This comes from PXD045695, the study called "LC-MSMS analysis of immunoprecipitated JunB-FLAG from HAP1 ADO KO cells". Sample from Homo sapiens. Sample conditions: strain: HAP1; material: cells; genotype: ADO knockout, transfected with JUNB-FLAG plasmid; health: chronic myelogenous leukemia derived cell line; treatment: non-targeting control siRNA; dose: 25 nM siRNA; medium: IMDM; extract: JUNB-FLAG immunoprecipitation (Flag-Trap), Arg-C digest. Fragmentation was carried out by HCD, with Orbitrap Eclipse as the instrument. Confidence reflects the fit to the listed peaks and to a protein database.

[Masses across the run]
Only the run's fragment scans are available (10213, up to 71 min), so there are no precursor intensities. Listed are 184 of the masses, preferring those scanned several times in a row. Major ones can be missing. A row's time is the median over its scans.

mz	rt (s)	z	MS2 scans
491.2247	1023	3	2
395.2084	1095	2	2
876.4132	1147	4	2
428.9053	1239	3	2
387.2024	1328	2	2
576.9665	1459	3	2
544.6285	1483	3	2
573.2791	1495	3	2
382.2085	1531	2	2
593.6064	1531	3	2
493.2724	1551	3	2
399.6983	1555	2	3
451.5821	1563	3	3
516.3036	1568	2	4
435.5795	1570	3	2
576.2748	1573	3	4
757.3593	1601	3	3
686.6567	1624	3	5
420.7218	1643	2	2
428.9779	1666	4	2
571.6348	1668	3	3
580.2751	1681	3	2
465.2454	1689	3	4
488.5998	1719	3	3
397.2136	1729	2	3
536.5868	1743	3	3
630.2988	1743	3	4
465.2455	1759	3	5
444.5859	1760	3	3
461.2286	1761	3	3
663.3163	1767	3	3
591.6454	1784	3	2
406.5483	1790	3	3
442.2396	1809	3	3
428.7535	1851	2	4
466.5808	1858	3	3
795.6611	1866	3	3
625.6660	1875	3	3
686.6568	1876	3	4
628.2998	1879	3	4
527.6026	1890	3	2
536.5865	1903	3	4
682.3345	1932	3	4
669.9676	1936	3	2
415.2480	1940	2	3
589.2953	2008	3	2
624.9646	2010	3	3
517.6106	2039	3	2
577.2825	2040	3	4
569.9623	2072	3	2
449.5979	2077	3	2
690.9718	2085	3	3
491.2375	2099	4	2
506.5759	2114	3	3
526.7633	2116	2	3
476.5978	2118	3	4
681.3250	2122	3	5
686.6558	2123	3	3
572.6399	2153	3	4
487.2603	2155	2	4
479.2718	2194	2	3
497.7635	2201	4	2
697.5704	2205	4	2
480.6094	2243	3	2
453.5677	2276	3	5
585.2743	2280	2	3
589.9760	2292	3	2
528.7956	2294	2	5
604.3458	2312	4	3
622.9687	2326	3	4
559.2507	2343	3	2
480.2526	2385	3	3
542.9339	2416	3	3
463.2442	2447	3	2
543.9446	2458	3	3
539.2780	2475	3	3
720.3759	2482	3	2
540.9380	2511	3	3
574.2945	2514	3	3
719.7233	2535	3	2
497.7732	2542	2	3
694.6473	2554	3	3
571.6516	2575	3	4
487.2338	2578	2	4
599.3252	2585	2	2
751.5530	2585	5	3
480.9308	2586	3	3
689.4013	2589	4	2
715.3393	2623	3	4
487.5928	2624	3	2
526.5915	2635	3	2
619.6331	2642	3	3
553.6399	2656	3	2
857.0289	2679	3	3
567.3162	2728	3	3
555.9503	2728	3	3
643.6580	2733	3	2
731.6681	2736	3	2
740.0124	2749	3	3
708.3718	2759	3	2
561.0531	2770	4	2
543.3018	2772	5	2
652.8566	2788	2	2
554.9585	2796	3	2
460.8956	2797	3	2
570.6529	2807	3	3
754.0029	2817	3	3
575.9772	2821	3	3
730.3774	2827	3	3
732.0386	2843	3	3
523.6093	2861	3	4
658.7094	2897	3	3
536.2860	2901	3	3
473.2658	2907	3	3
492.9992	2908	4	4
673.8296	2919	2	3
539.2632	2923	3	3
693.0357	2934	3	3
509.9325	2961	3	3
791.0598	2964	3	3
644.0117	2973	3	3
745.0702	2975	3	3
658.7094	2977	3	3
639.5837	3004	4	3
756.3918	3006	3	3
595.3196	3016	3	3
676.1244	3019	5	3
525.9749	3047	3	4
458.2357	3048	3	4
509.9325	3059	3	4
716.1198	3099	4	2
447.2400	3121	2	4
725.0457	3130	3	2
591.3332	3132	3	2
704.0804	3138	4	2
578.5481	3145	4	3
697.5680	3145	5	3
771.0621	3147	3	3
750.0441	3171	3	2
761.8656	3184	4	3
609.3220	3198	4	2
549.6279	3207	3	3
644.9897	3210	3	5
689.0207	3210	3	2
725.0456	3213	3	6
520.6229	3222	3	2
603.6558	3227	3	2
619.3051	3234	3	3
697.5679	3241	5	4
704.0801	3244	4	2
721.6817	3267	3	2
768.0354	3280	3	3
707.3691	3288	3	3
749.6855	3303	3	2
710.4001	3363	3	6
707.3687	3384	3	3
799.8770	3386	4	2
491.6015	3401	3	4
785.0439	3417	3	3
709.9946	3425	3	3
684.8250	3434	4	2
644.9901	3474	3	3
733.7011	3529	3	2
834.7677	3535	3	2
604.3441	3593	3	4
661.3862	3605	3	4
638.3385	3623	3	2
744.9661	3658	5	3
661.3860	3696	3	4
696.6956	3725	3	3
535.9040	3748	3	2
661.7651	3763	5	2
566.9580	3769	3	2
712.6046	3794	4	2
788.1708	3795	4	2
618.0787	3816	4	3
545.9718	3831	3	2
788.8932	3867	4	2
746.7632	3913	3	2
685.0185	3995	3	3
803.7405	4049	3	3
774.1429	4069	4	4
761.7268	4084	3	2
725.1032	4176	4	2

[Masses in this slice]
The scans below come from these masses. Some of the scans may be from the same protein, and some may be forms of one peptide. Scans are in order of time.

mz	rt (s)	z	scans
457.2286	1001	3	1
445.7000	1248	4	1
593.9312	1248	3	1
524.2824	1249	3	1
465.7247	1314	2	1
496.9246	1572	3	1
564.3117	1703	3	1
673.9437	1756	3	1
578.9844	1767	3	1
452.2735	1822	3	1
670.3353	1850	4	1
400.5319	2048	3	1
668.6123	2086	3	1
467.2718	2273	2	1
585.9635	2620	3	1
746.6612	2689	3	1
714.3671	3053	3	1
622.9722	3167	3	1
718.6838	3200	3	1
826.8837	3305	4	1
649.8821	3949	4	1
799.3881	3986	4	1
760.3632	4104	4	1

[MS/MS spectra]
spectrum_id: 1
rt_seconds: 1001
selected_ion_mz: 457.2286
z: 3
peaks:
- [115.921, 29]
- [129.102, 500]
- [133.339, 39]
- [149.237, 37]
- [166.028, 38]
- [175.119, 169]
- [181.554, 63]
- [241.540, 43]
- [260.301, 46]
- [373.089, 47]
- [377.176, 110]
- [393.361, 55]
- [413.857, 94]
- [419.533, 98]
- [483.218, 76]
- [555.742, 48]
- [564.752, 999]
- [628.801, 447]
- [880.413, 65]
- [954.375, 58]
Proposed sequence: IKYSRETDSDR, very high
Source protein: RNA-binding protein 6 (RBM6, P78332)
Peak labels: y1 (175.12), y3 (377.18), y10^3+ (419.53), y8^2+ (483.22), y9-H2O^2+ (555.74), y9^2+ (564.75), y10^2+ (628.80)

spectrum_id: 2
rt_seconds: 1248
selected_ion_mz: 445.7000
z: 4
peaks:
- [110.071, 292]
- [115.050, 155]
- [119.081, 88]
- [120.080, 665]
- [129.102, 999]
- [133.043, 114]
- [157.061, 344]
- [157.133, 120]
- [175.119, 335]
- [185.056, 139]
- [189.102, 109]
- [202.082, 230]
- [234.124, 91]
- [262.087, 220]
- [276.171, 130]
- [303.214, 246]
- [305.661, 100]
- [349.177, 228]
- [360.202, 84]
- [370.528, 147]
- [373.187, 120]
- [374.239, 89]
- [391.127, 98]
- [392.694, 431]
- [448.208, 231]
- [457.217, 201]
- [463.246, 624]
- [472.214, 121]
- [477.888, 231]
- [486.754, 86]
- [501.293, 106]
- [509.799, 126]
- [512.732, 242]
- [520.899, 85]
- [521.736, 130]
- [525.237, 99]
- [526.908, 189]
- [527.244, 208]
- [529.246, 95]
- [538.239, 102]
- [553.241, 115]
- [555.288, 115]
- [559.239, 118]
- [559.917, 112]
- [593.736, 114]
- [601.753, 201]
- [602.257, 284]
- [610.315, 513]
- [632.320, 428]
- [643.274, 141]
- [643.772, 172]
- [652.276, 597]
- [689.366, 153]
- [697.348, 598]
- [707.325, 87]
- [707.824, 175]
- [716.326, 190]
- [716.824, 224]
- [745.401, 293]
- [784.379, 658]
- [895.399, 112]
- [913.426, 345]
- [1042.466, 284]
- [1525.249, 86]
Proposed sequence: SNFKTC[+57.0215]EESSFC[+57.0215]KR, very high
Source protein: Neutral alpha-glucosidase AB (GANAB, Q14697)
Peak labels: imm F (120.08), imm C(cam) (133.04), y1 (175.12), b2-NH3 (185.06), b2 (202.08), int. TC[+57.0215] (262.09), int. FK (276.17), y2 (303.21), y4^2+ (305.66), y5^2+ (349.18), int. TC[+57.0215]E (391.13), y6^2+ (392.69), y7-H2O^2+ (448.21), y7^2+ (457.22), y3 (463.25), y11^3+ (477.89), y8-H2O^2+ (512.73), y8^2+ (521.74), y12^3+ (526.91), y12^3+ isotope (527.24), y9^2+ (601.75), y9^2+ isotope (602.26), y4 (610.32), y10-H2O^2+ (643.27), y10-H2O^2+ isotope (643.77), y10^2+ (652.28), y5 (697.35), y11-H2O^2+ (707.33), y11^2+ (716.33), y11^2+ isotope (716.82), y6 (784.38), y7 (913.43), y8 (1042.47)

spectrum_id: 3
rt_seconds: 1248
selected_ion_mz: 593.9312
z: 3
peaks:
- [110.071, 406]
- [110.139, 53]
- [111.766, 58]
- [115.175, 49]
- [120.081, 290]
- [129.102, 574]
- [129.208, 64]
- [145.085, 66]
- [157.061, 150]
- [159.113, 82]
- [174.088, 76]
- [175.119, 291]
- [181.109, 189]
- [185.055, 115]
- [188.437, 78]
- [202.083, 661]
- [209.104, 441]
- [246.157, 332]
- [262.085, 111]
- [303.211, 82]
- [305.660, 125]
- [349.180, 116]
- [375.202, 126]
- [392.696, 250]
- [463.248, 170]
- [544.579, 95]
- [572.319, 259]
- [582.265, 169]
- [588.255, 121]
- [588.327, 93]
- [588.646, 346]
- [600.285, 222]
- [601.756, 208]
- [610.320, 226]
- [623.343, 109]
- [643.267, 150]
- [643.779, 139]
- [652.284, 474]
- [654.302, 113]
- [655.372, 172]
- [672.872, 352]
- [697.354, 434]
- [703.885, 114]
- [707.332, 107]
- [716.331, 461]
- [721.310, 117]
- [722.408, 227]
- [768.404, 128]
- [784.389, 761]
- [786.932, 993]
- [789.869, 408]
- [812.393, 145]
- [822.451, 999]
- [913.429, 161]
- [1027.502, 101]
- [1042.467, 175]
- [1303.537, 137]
The same neutral mass as scan 2, at another charge and at about the same time. Shared peaks include that scan's y5^2+, y6, y6^2+, y7, y8, y9^2+, y10^2+ and y11^2+.
Proposed sequence: SNFKTC[+57.0215]EESSFC[+57.0215]KR, very high
Source protein: Neutral alpha-glucosidase AB (GANAB, Q14697)
Peak labels: imm F (120.08), a2 (174.09), y1 (175.12), b2-NH3 (185.06), b2 (202.08), y2 (303.21), y4^2+ (305.66), y5^2+ (349.18), y6^2+ (392.70), y3 (463.25), precursor-NH3^3+ (588.26), y9^2+ (601.76), y4 (610.32), y10-H2O^2+ (643.27), y10-NH3^2+ (643.78), y10^2+ (652.28), y5 (697.35), y11-H2O^2+ (707.33), y11^2+ (716.33), b6-NH3 (721.31), y6 (784.39), y12^2+ (789.87), y7 (913.43), y8 (1042.47), y10 (1303.54)

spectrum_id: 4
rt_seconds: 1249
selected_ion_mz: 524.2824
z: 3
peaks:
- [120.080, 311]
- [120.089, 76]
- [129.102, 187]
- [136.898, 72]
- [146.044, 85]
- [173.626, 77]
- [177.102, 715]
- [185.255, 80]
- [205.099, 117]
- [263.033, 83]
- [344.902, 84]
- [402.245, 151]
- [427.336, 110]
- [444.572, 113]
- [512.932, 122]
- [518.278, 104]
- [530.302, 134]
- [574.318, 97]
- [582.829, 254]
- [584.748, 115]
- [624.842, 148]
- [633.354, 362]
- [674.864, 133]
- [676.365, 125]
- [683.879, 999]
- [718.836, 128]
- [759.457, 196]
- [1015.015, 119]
Proposed sequence: GFTTNYKTKQGGLR, high
Source protein: Mitochondrial tRNA methylthiotransferase CDK5RAP1 (CDK5RAP1, Q96SZ6)
Peak labels: imm F (120.08), a2 (177.10), b2 (205.10), y4 (402.25), precursor-H2O^3+ (518.28), y5 (530.30), y10-NH3^2+ (574.32), y10^2+ (582.83), y11-NH3^2+ (624.84), y11^2+ (633.35), y12-H2O^2+ (674.86), y12^2+ (683.88), y7 (759.46)

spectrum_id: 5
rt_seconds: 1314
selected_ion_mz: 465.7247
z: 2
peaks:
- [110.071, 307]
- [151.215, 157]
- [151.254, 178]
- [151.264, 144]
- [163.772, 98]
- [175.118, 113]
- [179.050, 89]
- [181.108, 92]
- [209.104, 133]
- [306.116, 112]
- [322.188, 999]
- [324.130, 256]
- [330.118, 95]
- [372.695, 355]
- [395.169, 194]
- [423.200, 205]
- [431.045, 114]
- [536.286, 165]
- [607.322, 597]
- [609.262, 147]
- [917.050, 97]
Proposed sequence: DAHAVDFR, very high
Source protein: RNA-binding protein 6 (RBM6, P78332)
Peak labels: imm H (110.07), y1 (175.12), int. AH-CO (181.11), int. AH (209.10), b3-H2O (306.12), y2 (322.19), b3 (324.13), y6^2+ (372.70), b4 (395.17), int. HAVD (423.20), y4 (536.29), y5 (607.32), b6 (609.26)

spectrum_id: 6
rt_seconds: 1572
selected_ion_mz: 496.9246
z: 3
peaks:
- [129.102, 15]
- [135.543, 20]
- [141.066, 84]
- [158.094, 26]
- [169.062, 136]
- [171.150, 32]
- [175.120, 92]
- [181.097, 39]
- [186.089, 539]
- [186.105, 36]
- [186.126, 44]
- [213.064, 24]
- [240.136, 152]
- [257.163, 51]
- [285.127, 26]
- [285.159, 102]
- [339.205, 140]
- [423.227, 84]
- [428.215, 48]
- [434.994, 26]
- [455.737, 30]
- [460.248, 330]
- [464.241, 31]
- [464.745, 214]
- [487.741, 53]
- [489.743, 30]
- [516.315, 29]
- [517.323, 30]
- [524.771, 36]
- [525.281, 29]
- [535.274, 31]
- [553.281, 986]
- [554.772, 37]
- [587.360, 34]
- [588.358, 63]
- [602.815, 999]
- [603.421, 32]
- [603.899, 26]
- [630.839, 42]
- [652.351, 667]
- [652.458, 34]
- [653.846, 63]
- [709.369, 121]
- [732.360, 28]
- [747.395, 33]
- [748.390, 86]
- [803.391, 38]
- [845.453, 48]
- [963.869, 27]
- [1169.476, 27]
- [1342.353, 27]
Proposed sequence: ANVVGEVRETC[+57.0215]VR, very high
Source protein: Protein transport protein Sec16A (SEC16A, O15027)
Peak labels: a2 (158.09), b2-NH3 (169.06), y1 (175.12), b2 (186.09), a3 (257.16), b3 (285.16), y7^2+ (460.25), y8^2+ (524.77), y4 (535.27), y9^2+ (553.28), y10^2+ (602.82), y11^2+ (652.35), y12^2+ (709.37), y6-NH3 (803.39)

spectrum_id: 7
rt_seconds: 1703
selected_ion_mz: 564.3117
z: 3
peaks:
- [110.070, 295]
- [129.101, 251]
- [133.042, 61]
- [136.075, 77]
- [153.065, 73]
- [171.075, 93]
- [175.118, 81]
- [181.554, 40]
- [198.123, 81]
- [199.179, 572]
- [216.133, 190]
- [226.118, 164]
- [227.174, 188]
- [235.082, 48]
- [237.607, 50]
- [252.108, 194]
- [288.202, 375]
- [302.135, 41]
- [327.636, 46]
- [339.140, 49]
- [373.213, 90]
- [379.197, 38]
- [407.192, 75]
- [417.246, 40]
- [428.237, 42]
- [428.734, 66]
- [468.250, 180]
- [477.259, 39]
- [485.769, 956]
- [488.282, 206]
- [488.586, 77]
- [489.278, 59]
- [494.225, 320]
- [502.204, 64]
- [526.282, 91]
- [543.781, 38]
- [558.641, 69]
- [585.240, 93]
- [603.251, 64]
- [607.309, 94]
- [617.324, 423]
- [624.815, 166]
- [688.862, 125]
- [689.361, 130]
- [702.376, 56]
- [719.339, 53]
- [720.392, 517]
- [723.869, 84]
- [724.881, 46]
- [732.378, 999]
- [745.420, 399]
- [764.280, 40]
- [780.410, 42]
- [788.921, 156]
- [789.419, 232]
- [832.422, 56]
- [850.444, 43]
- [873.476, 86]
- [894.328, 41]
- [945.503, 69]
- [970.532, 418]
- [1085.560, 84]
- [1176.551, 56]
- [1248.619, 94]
Proposed sequence: unidentified
Several fragments fit a peptide of similar m/z: LLSKYDPQKEAELR/3 at m/z 563.98, with y1 (175.12), b2 (227.17), y2 (288.20), y3 (417.25), y4 (488.28), y5 (617.32), b6 (720.39), y6 (745.42), y7 (873.48), b8 (945.50), y8 (970.53), y9 (1085.56), y10 (1248.62)

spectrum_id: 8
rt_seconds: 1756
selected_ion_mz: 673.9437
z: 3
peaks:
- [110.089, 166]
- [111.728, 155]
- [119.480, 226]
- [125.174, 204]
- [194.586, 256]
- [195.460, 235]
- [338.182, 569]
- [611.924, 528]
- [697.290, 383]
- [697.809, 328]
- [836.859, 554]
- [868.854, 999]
Proposed sequence: EGPPMDYRGGDGTSM[+15.9949]DYR, low
Source protein: RNA-binding protein 6 (RBM6, P78332), if the peptide is right
Peak labels: y2 (338.18), y16^3+ (611.92), y12^2+ (697.29), y15-CH4SO^2+ (836.86), y15^2+ (868.85)

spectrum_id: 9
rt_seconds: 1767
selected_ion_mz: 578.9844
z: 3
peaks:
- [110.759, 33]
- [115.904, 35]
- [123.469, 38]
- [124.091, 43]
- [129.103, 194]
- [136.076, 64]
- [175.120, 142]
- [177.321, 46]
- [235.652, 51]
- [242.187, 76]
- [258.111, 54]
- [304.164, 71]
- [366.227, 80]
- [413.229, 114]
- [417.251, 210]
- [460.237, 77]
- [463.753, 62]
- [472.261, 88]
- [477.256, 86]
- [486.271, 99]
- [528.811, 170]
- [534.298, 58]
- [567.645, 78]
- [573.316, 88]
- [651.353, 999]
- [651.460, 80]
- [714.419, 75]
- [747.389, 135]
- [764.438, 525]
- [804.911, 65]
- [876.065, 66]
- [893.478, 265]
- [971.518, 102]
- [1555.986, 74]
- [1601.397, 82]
Proposed sequence: KIKQSEQELAYLER, very high
Source protein: RNA-binding protein 6 (RBM6, P78332)
Peak labels: imm Y (136.08), y1 (175.12), b2 (242.19), int. EQ (258.11), y2 (304.16), b7-NH3^2+ (413.23), y3 (417.25), b8-H2O^2+ (477.26), b8^2+ (486.27), b9-NH3^2+ (534.30), precursor-NH3^3+ (573.32), y5 (651.35), b6 (714.42), y12^2+ (747.39), y6 (764.44), y7 (893.48), b8 (971.52)

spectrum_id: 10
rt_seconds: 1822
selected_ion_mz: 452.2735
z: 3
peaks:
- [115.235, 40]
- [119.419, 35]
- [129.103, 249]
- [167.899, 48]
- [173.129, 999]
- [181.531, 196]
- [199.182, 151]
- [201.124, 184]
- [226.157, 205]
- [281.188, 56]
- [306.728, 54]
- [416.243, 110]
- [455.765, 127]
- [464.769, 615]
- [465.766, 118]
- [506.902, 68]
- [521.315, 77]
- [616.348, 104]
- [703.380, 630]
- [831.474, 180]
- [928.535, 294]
Proposed sequence: TVLLPKSGGVVER, very high
Source protein: Polyribonucleotide 5'-hydroxyl-kinase Clp1 (CLP1, Q92989)
Peak labels: a2 (173.13), b2 (201.12), int. PK (226.16), y8^2+ (416.24), y9-H2O^2+ (455.77), y9^2+ (464.77), y10^2+ (521.32), y6 (616.35), y7 (703.38), y8 (831.47), y9 (928.54)

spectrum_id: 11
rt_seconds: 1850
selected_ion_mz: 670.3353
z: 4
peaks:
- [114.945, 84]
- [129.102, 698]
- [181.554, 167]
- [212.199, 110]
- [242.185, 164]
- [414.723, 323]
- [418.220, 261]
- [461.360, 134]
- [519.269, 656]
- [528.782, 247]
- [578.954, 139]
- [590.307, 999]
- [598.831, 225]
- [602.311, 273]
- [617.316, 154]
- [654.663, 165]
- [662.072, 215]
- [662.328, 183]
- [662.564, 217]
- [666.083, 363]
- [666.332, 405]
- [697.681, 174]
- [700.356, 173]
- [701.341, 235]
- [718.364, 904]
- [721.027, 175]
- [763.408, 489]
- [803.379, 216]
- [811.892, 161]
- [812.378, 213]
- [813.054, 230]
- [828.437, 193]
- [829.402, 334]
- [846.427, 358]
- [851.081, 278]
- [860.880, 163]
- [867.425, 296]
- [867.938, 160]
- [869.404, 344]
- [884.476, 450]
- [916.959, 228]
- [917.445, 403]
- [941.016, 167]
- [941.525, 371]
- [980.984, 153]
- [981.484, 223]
Proposed sequence: KLVDKEDIDTSSKGGC[+57.0215]VQQATGWR, high
Source protein: RNA-binding protein 6 (RBM6, P78332)
Peak labels: b2 (242.19), b7^2+ (414.72), y3 (418.22), y4 (519.27), b9^2+ (528.78), y5 (590.31), precursor-NH3^4+ (666.08), b12^2+ (666.33), y6-H2O (700.36), y6-NH3 (701.34), y6 (718.36), y15-NH3^2+ (803.38), y15^2+ (811.89), y22^3+ (813.05), b7 (828.44), y7-NH3 (829.40), y7 (846.43), y16-NH3^2+ (860.88), b16^2+ (867.43), y16^2+ (869.40), b17^2+ (916.96), y17-NH3^2+ (917.45), b8 (941.53), b18^2+ (980.98), b18^2+ isotope (981.48)

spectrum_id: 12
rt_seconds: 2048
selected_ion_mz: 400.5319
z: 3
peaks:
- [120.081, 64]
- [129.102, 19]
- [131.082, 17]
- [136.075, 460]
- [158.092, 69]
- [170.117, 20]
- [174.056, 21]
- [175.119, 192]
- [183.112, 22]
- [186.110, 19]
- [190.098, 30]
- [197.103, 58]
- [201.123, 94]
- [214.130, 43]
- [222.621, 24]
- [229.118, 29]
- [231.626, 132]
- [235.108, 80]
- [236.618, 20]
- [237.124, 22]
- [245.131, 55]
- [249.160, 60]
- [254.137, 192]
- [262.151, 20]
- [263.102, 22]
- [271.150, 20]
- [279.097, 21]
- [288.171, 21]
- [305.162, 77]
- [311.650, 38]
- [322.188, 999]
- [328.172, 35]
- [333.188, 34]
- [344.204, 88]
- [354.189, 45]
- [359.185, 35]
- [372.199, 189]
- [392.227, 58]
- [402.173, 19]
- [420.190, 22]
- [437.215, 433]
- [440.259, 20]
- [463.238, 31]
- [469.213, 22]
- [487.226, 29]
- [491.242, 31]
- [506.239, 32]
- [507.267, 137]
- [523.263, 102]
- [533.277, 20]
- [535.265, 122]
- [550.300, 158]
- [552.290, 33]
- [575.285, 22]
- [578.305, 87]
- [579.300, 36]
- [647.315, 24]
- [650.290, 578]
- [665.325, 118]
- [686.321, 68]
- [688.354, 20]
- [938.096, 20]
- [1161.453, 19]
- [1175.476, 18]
Proposed sequence: GRGTYDLDFR, very high
Source protein: RNA-binding protein 6 (RBM6, P78332)
Peak labels: imm F (120.08), imm Y (136.08), y1-NH3 (158.09), y1 (175.12), b2-NH3 (197.10), int. DL-CO (201.12), b2 (214.13), int. DL (229.12), int. DF-CO (235.11), int. DF (263.10), b3 (271.15), int. YD (279.10), y2-NH3 (305.16), y2 (322.19), a4 (344.20), b4-H2O (354.19), b4 (372.20), y3-NH3 (420.19), y3 (437.22), a5 (507.27), y4-NH3 (533.28), b5 (535.27), y4 (550.30), y5-H2O (647.32), b6 (650.29), y5 (665.33)

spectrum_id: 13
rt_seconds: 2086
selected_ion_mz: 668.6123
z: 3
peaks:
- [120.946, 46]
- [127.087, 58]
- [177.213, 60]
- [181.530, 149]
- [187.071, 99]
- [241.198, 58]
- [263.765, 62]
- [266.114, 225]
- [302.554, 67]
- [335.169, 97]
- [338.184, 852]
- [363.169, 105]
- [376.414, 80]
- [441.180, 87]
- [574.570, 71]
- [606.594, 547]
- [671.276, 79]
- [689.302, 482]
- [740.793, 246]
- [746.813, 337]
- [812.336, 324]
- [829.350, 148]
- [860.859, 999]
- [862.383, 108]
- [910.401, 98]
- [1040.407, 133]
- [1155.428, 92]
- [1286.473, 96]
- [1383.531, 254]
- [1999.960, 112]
Proposed sequence: EGPPMDYRGGDGTSMDYR, high
Source protein: RNA-binding protein 6 (RBM6, P78332)
Peak labels: b2 (187.07), b3-H2O (266.11), y2 (338.18), b4-H2O (363.17), int. PPMD (441.18), y16^3+ (606.59), y5 (671.28), y12^2+ (689.30), y13^2+ (746.81), y14^2+ (812.34), y7 (829.35), y15^2+ (860.86), y10-H2O (1040.41)

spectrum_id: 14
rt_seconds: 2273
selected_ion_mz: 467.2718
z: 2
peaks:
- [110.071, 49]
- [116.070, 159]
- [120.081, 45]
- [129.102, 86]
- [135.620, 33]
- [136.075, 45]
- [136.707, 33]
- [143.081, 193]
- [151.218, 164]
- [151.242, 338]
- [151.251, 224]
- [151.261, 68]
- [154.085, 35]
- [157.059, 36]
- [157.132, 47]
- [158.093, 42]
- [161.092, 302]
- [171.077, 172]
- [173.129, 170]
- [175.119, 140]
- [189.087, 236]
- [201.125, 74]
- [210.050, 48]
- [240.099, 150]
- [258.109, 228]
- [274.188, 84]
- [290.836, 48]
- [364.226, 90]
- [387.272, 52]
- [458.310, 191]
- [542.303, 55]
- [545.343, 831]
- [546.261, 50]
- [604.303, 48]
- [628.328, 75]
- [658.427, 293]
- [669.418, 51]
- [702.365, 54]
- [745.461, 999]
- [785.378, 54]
Proposed sequence: STSLSALVR, very high
Source protein: DENN domain-containing protein 4C (DENND4C, Q5VZ89)
Peak labels: y1-NH3 (158.09), a2 (161.09), b2-H2O (171.08), int. SL-CO (173.13), y1 (175.12), b2 (189.09), int. SL (201.13), b3-H2O (258.11), y2 (274.19), y7-H2O^2+ (364.23), y3 (387.27), y4 (458.31), y5 (545.34), y6 (658.43), y7 (745.46)

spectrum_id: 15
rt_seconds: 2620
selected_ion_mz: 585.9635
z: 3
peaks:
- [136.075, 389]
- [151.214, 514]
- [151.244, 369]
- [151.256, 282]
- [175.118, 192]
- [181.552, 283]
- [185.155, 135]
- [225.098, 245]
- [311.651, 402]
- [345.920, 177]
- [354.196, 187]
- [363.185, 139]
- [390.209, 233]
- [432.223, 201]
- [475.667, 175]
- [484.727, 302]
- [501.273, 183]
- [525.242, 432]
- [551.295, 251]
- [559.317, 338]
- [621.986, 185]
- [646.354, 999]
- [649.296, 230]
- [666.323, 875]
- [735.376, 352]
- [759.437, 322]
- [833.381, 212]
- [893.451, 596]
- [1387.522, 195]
Proposed sequence: SHSVGGPLQNIDFTQR, very high
Source protein: DENN domain-containing protein 4C (DENND4C, Q5VZ89)
Peak labels: y1 (175.12), b2 (225.10), b7^2+ (311.65), y6^2+ (390.21), b9^2+ (432.22), b6 (525.24), y4 (551.30), y5-NH3 (649.30), y5 (666.32), b8 (735.38), y7 (893.45)

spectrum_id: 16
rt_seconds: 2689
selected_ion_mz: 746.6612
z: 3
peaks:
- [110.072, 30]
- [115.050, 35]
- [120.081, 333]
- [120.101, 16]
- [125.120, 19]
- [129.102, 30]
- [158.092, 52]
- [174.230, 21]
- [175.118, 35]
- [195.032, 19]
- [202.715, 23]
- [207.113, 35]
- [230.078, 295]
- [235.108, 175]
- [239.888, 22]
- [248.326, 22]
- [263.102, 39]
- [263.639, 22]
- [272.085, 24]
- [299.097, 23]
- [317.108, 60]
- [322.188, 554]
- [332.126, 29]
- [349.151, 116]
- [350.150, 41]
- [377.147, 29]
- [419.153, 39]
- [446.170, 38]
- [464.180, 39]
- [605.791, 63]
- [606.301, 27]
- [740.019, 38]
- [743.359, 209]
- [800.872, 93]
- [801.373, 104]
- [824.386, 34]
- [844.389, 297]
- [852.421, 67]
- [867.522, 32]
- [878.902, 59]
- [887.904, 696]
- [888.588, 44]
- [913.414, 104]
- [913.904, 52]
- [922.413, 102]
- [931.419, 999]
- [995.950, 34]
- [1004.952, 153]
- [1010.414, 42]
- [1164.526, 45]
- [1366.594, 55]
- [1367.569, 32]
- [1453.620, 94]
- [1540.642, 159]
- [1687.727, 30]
Proposed sequence: GGDFSSSDFQSRDSSQLDFR, very high
Source protein: RNA-binding protein 6 (RBM6, P78332)
Peak labels: b2 (115.05), imm F (120.08), y1-NH3 (158.09), y1 (175.12), int. FS-CO (207.11), b3 (230.08), int. FS (235.11), int. DF (263.10), y2 (322.19), a4 (349.15), b4 (377.15), b5-H2O (446.17), b5 (464.18), y10^2+ (605.79), y12^2+ (743.36), y13^2+ (800.87), y13^2+ isotope (801.37), y14^2+ (844.39), y7 (852.42), y15-H2O^2+ (878.90), y15^2+ (887.90), y16-H2O^2+ (922.41), y16^2+ (931.42), y17-H2O^2+ (995.95), y17^2+ (1004.95)

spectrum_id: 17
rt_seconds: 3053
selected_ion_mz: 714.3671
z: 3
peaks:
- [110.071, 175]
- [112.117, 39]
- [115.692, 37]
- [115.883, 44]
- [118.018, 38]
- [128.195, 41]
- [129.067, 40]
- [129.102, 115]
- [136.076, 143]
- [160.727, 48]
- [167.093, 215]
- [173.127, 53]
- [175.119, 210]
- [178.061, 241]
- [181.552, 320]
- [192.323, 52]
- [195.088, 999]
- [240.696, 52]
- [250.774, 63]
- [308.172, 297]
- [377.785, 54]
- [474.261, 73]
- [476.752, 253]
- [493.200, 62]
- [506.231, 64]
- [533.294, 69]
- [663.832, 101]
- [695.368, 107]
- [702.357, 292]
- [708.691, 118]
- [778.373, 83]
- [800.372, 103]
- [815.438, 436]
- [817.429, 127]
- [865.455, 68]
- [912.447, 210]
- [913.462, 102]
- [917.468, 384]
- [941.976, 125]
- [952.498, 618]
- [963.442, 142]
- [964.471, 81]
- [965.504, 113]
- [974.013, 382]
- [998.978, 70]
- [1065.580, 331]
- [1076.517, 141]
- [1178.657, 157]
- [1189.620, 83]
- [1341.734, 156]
Proposed sequence: GHLSNYQYLLHLNNLADR, very high
Source protein: Protein FAN (NSMAF, Q92636)
Peak labels: imm H (110.07), imm Y (136.08), a2 (167.09), y1 (175.12), b2 (195.09), b3 (308.17), y4 (474.26), y8^2+ (476.75), y9^2+ (533.29), b11^2+ (663.83), y6 (702.36), precursor-NH3^3+ (708.69), b7 (800.37), y7 (815.44), y15^2+ (917.47), y8 (952.50), b8 (963.44), y16-NH3^2+ (965.50), y16^2+ (974.01), y9 (1065.58), b9 (1076.52), y10 (1178.66), y11 (1341.73)

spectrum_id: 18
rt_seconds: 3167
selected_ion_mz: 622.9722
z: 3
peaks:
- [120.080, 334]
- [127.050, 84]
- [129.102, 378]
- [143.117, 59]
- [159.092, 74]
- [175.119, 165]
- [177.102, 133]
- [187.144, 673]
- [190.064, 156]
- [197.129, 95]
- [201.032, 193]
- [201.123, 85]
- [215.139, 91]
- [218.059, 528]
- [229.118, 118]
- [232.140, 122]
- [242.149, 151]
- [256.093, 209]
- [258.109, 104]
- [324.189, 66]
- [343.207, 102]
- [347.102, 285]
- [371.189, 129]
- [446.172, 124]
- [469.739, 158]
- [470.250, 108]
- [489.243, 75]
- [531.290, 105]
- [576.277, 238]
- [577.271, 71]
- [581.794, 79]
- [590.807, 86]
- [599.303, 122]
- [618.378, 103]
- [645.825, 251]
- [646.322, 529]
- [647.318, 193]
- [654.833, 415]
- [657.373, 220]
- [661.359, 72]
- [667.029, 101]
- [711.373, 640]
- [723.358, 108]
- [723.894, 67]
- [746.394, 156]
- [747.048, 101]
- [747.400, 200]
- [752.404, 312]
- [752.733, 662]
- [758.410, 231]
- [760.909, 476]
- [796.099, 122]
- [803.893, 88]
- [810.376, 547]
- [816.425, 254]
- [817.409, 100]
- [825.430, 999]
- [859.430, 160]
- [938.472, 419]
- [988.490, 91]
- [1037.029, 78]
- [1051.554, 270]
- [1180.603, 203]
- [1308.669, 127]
Proposed sequence: GC[+57.0215]EVIQEIKSFSQEGR, very high
Source protein: RNA-binding protein RO60 (RO60, P10155)
Peak labels: imm F (120.08), y1 (175.12), a2 (190.06), int. EV-CO (201.12), b2 (218.06), int. EV (229.12), y2 (232.14), int. IQ (242.15), int. QE (258.11), b3 (347.10), b4 (446.17), y8^2+ (469.74), y4 (489.24), y5 (576.28), y10-H2O^2+ (581.79), y10^2+ (590.81), y11-H2O^2+ (645.83), b11^2+ (646.32), y11^2+ (654.83), y12^2+ (711.37), y13^2+ (760.91), y7 (810.38), y14-H2O^2+ (816.43), y14^2+ (825.43), y8 (938.47), y9 (1051.55), y10 (1180.60), y11 (1308.67)

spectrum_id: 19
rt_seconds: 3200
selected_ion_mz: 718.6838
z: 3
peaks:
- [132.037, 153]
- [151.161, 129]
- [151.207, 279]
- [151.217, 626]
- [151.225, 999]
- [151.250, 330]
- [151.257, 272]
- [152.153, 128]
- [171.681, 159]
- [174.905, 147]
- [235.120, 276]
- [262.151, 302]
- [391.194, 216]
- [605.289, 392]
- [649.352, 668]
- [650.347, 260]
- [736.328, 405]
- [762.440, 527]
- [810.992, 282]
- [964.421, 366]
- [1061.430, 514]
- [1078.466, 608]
Proposed sequence: PHLAMVLSNLNNNMDVESR, very high
Source protein: Protein transport protein Sec16A (SEC16A, O15027)
Peak labels: b2 (235.12), y2 (262.15), y3 (391.19), y5 (605.29), b6 (649.35), y6 (736.33), b7 (762.44), y8 (964.42), y9-NH3 (1061.43), y9 (1078.47)

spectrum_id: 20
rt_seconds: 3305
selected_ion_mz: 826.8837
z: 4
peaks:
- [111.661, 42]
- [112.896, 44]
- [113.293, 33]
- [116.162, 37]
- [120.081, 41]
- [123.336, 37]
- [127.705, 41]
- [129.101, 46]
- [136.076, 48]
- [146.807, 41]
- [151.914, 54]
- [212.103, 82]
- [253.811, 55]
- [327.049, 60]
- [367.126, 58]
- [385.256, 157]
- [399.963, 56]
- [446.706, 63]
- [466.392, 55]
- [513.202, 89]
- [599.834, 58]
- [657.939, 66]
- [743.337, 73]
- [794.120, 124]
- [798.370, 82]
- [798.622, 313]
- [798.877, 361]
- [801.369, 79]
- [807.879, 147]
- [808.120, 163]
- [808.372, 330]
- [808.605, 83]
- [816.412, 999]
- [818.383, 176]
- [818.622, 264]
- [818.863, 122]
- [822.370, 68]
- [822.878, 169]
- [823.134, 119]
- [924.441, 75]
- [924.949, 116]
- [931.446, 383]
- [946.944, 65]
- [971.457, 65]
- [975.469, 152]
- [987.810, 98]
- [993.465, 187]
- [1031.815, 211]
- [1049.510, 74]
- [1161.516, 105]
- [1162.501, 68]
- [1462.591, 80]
Proposed sequence: unidentified

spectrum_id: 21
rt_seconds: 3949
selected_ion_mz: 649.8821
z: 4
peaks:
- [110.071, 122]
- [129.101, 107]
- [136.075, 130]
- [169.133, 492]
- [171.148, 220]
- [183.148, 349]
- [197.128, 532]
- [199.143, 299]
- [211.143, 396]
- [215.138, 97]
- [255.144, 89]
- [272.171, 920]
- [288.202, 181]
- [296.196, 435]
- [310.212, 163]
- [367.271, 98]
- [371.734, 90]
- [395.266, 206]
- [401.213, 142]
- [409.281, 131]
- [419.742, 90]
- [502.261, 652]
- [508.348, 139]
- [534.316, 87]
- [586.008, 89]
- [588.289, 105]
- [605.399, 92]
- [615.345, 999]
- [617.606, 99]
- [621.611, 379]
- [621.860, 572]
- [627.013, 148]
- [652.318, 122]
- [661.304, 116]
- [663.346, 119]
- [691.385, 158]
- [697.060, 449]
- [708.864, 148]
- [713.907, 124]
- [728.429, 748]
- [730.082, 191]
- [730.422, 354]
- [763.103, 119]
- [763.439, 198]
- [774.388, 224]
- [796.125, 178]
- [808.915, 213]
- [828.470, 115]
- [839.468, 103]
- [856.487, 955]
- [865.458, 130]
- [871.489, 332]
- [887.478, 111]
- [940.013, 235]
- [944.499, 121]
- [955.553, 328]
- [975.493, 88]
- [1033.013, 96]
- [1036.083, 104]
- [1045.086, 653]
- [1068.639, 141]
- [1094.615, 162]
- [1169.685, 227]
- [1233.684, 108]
Proposed sequence: LPVVVPLHSLDEKTLVQILTEPR, very high
Source protein: ATP-dependent clpX-like chaperone, mitochondrial (CLPX, O76031)
Peak labels: imm H (110.07), int. PV-CO (169.13), int. VV-CO (171.15), a2 (183.15), int. PV (197.13), int. VV (199.14), b2 (211.14), int. TL (215.14), y2-NH3 (255.14), y2 (272.17), int. PVV (296.20), b3 (310.21), int. PVVV (395.27), y3 (401.21), b4 (409.28), y7-H2O^2+ (419.74), y4 (502.26), b5 (508.35), b6 (605.40), y5 (615.35), y22^4+ (621.61), y22^4+ isotope (621.86), y16^3+ (627.01), int. PLHSLD (663.35), y18^3+ (697.06), y12^2+ (713.91), y6 (728.43), y19^3+ (730.08), y19^3+ isotope (730.42), y20^3+ (763.10), y20^3+ isotope (763.44), y21^3+ (796.13), y22^3+ (828.47), y7-NH3 (839.47), y7 (856.49), y15^2+ (871.49), y16^2+ (940.01), y8 (955.55), y18-H2O^2+ (1036.08), y18^2+ (1045.09), y9 (1068.64), y19^2+ (1094.62), y10 (1169.69)

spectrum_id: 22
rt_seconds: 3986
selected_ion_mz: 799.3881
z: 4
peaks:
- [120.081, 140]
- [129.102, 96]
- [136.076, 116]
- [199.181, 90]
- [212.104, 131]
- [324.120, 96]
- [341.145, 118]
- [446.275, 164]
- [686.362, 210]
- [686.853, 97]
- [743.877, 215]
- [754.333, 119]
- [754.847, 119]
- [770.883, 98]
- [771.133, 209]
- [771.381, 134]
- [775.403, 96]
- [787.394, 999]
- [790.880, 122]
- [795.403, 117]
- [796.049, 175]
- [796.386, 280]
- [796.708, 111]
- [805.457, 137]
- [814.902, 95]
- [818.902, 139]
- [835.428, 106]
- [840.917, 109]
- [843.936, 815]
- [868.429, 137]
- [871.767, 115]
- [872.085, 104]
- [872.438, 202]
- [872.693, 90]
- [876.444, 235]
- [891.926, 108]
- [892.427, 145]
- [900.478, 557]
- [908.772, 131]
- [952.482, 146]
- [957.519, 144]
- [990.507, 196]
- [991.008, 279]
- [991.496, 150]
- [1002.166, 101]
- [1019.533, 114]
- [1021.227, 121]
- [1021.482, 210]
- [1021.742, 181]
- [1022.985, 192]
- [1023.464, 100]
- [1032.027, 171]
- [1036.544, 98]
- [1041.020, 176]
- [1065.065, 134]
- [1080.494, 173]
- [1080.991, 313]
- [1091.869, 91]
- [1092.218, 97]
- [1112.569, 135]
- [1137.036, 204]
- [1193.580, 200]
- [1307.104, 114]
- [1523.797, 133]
Proposed sequence: NPELQNLLLDDFFKSAVENC[+57.0215]QDSWRR, high
Source protein: 6-phosphogluconate dehydrogenase, decarboxylating (PGD, P52209)
Peak labels: imm F (120.08), b2 (212.10), b3-NH3 (324.12), b3 (341.15), y12^2+ (754.33), y25^4+ (770.88), y25^4+ isotope (771.13), y25^4+ 2nd isotope (771.38), y19^3+ (796.05), y19^3+ isotope (796.39), b14-H2O^2+ (835.43), y21^3+ (871.77), y14^2+ (891.93), y14^2+ isotope (892.43), y16^2+ (1022.99), y17^2+ (1080.49), y17^2+ isotope (1080.99), y18^2+ (1137.04), y19^2+ (1193.58), y21^2+ (1307.10)

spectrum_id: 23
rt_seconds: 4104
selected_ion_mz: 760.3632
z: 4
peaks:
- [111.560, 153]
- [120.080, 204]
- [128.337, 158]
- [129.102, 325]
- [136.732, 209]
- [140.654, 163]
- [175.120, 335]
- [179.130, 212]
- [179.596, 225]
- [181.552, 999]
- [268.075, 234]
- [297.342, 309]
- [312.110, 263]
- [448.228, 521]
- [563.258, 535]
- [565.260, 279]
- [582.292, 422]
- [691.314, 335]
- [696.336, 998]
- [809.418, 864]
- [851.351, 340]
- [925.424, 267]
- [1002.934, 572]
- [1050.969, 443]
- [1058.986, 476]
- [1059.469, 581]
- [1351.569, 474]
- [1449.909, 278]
Proposed sequence: NPELQNLLLDDFFKSAVENC[+57.0215]QDSWR, high
Source protein: 6-phosphogluconate dehydrogenase, decarboxylating (PGD, P52209)
Peak labels: imm F (120.08), y1 (175.12), y3 (448.23), y4 (563.26), b5-NH3 (565.26), b5 (582.29), y5 (691.31), b6 (696.34), b7 (809.42), y6 (851.35), y17^2+ (1058.99), y11 (1351.57)

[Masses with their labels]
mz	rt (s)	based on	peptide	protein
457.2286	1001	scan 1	IKYSRETDSDR	RBM6
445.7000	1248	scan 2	SNFKTC[+57.0215]EESSFC[+57.0215]KR	GANAB
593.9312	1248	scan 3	SNFKTC[+57.0215]EESSFC[+57.0215]KR	GANAB
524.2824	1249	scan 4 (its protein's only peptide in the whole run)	GFTTNYKTKQGGLR	CDK5RAP1 (rests on one peptide)
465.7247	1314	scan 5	DAHAVDFR	RBM6
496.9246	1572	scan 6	ANVVGEVRETC[+57.0215]VR	SEC16A
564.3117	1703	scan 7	unknown	-
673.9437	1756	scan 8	EGPPMDYRGGDGTSM[+15.9949]DYR (uncertain)	RBM6, if the peptide is right
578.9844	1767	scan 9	KIKQSEQELAYLER	RBM6
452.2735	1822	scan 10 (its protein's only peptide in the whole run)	TVLLPKSGGVVER	CLP1 (rests on one peptide)
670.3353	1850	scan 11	KLVDKEDIDTSSKGGC[+57.0215]VQQATGWR	RBM6
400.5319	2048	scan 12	GRGTYDLDFR	RBM6
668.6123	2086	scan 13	EGPPMDYRGGDGTSMDYR	RBM6
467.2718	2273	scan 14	STSLSALVR	DENND4C
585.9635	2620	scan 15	SHSVGGPLQNIDFTQR	DENND4C
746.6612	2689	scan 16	GGDFSSSDFQSRDSSQLDFR	RBM6
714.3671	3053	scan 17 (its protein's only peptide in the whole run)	GHLSNYQYLLHLNNLADR	NSMAF (rests on one peptide)
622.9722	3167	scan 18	GC[+57.0215]EVIQEIKSFSQEGR	RO60
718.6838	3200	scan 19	PHLAMVLSNLNNNMDVESR	SEC16A
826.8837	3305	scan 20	unknown	-
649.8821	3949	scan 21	LPVVVPLHSLDEKTLVQILTEPR	CLPX
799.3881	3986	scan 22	NPELQNLLLDDFFKSAVENC[+57.0215]QDSWRR	PGD
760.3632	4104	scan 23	NPELQNLLLDDFFKSAVENC[+57.0215]QDSWR	PGD

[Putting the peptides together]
- Scans 1, 5, 9, 11, 12, 13 and 16: 7 peptides of RNA-binding protein 6 (RBM6, P78332). These scans cover residues 97-116, 129-146, 159-166, 177-186, 989-1002 and 1031-1065 of its 1123 residues. Scan 8 may belong here too.
- Scans 6 and 19: 2 peptides of Protein transport protein Sec16A (SEC16A, O15027). These scans cover residues 629-641 and 1703-1721 of its 2357 residues.
- Scans 14 and 15: 2 peptides of DENN domain-containing protein 4C (DENND4C, Q5VZ89). These scans cover residues 1323-1331 and 1638-1653 of its 1909 residues.
- Scans 22 and 23: 2 peptides of 6-phosphogluconate dehydrogenase, decarboxylating (PGD, P52209). These scans cover residues 383-408 of its 483 residues.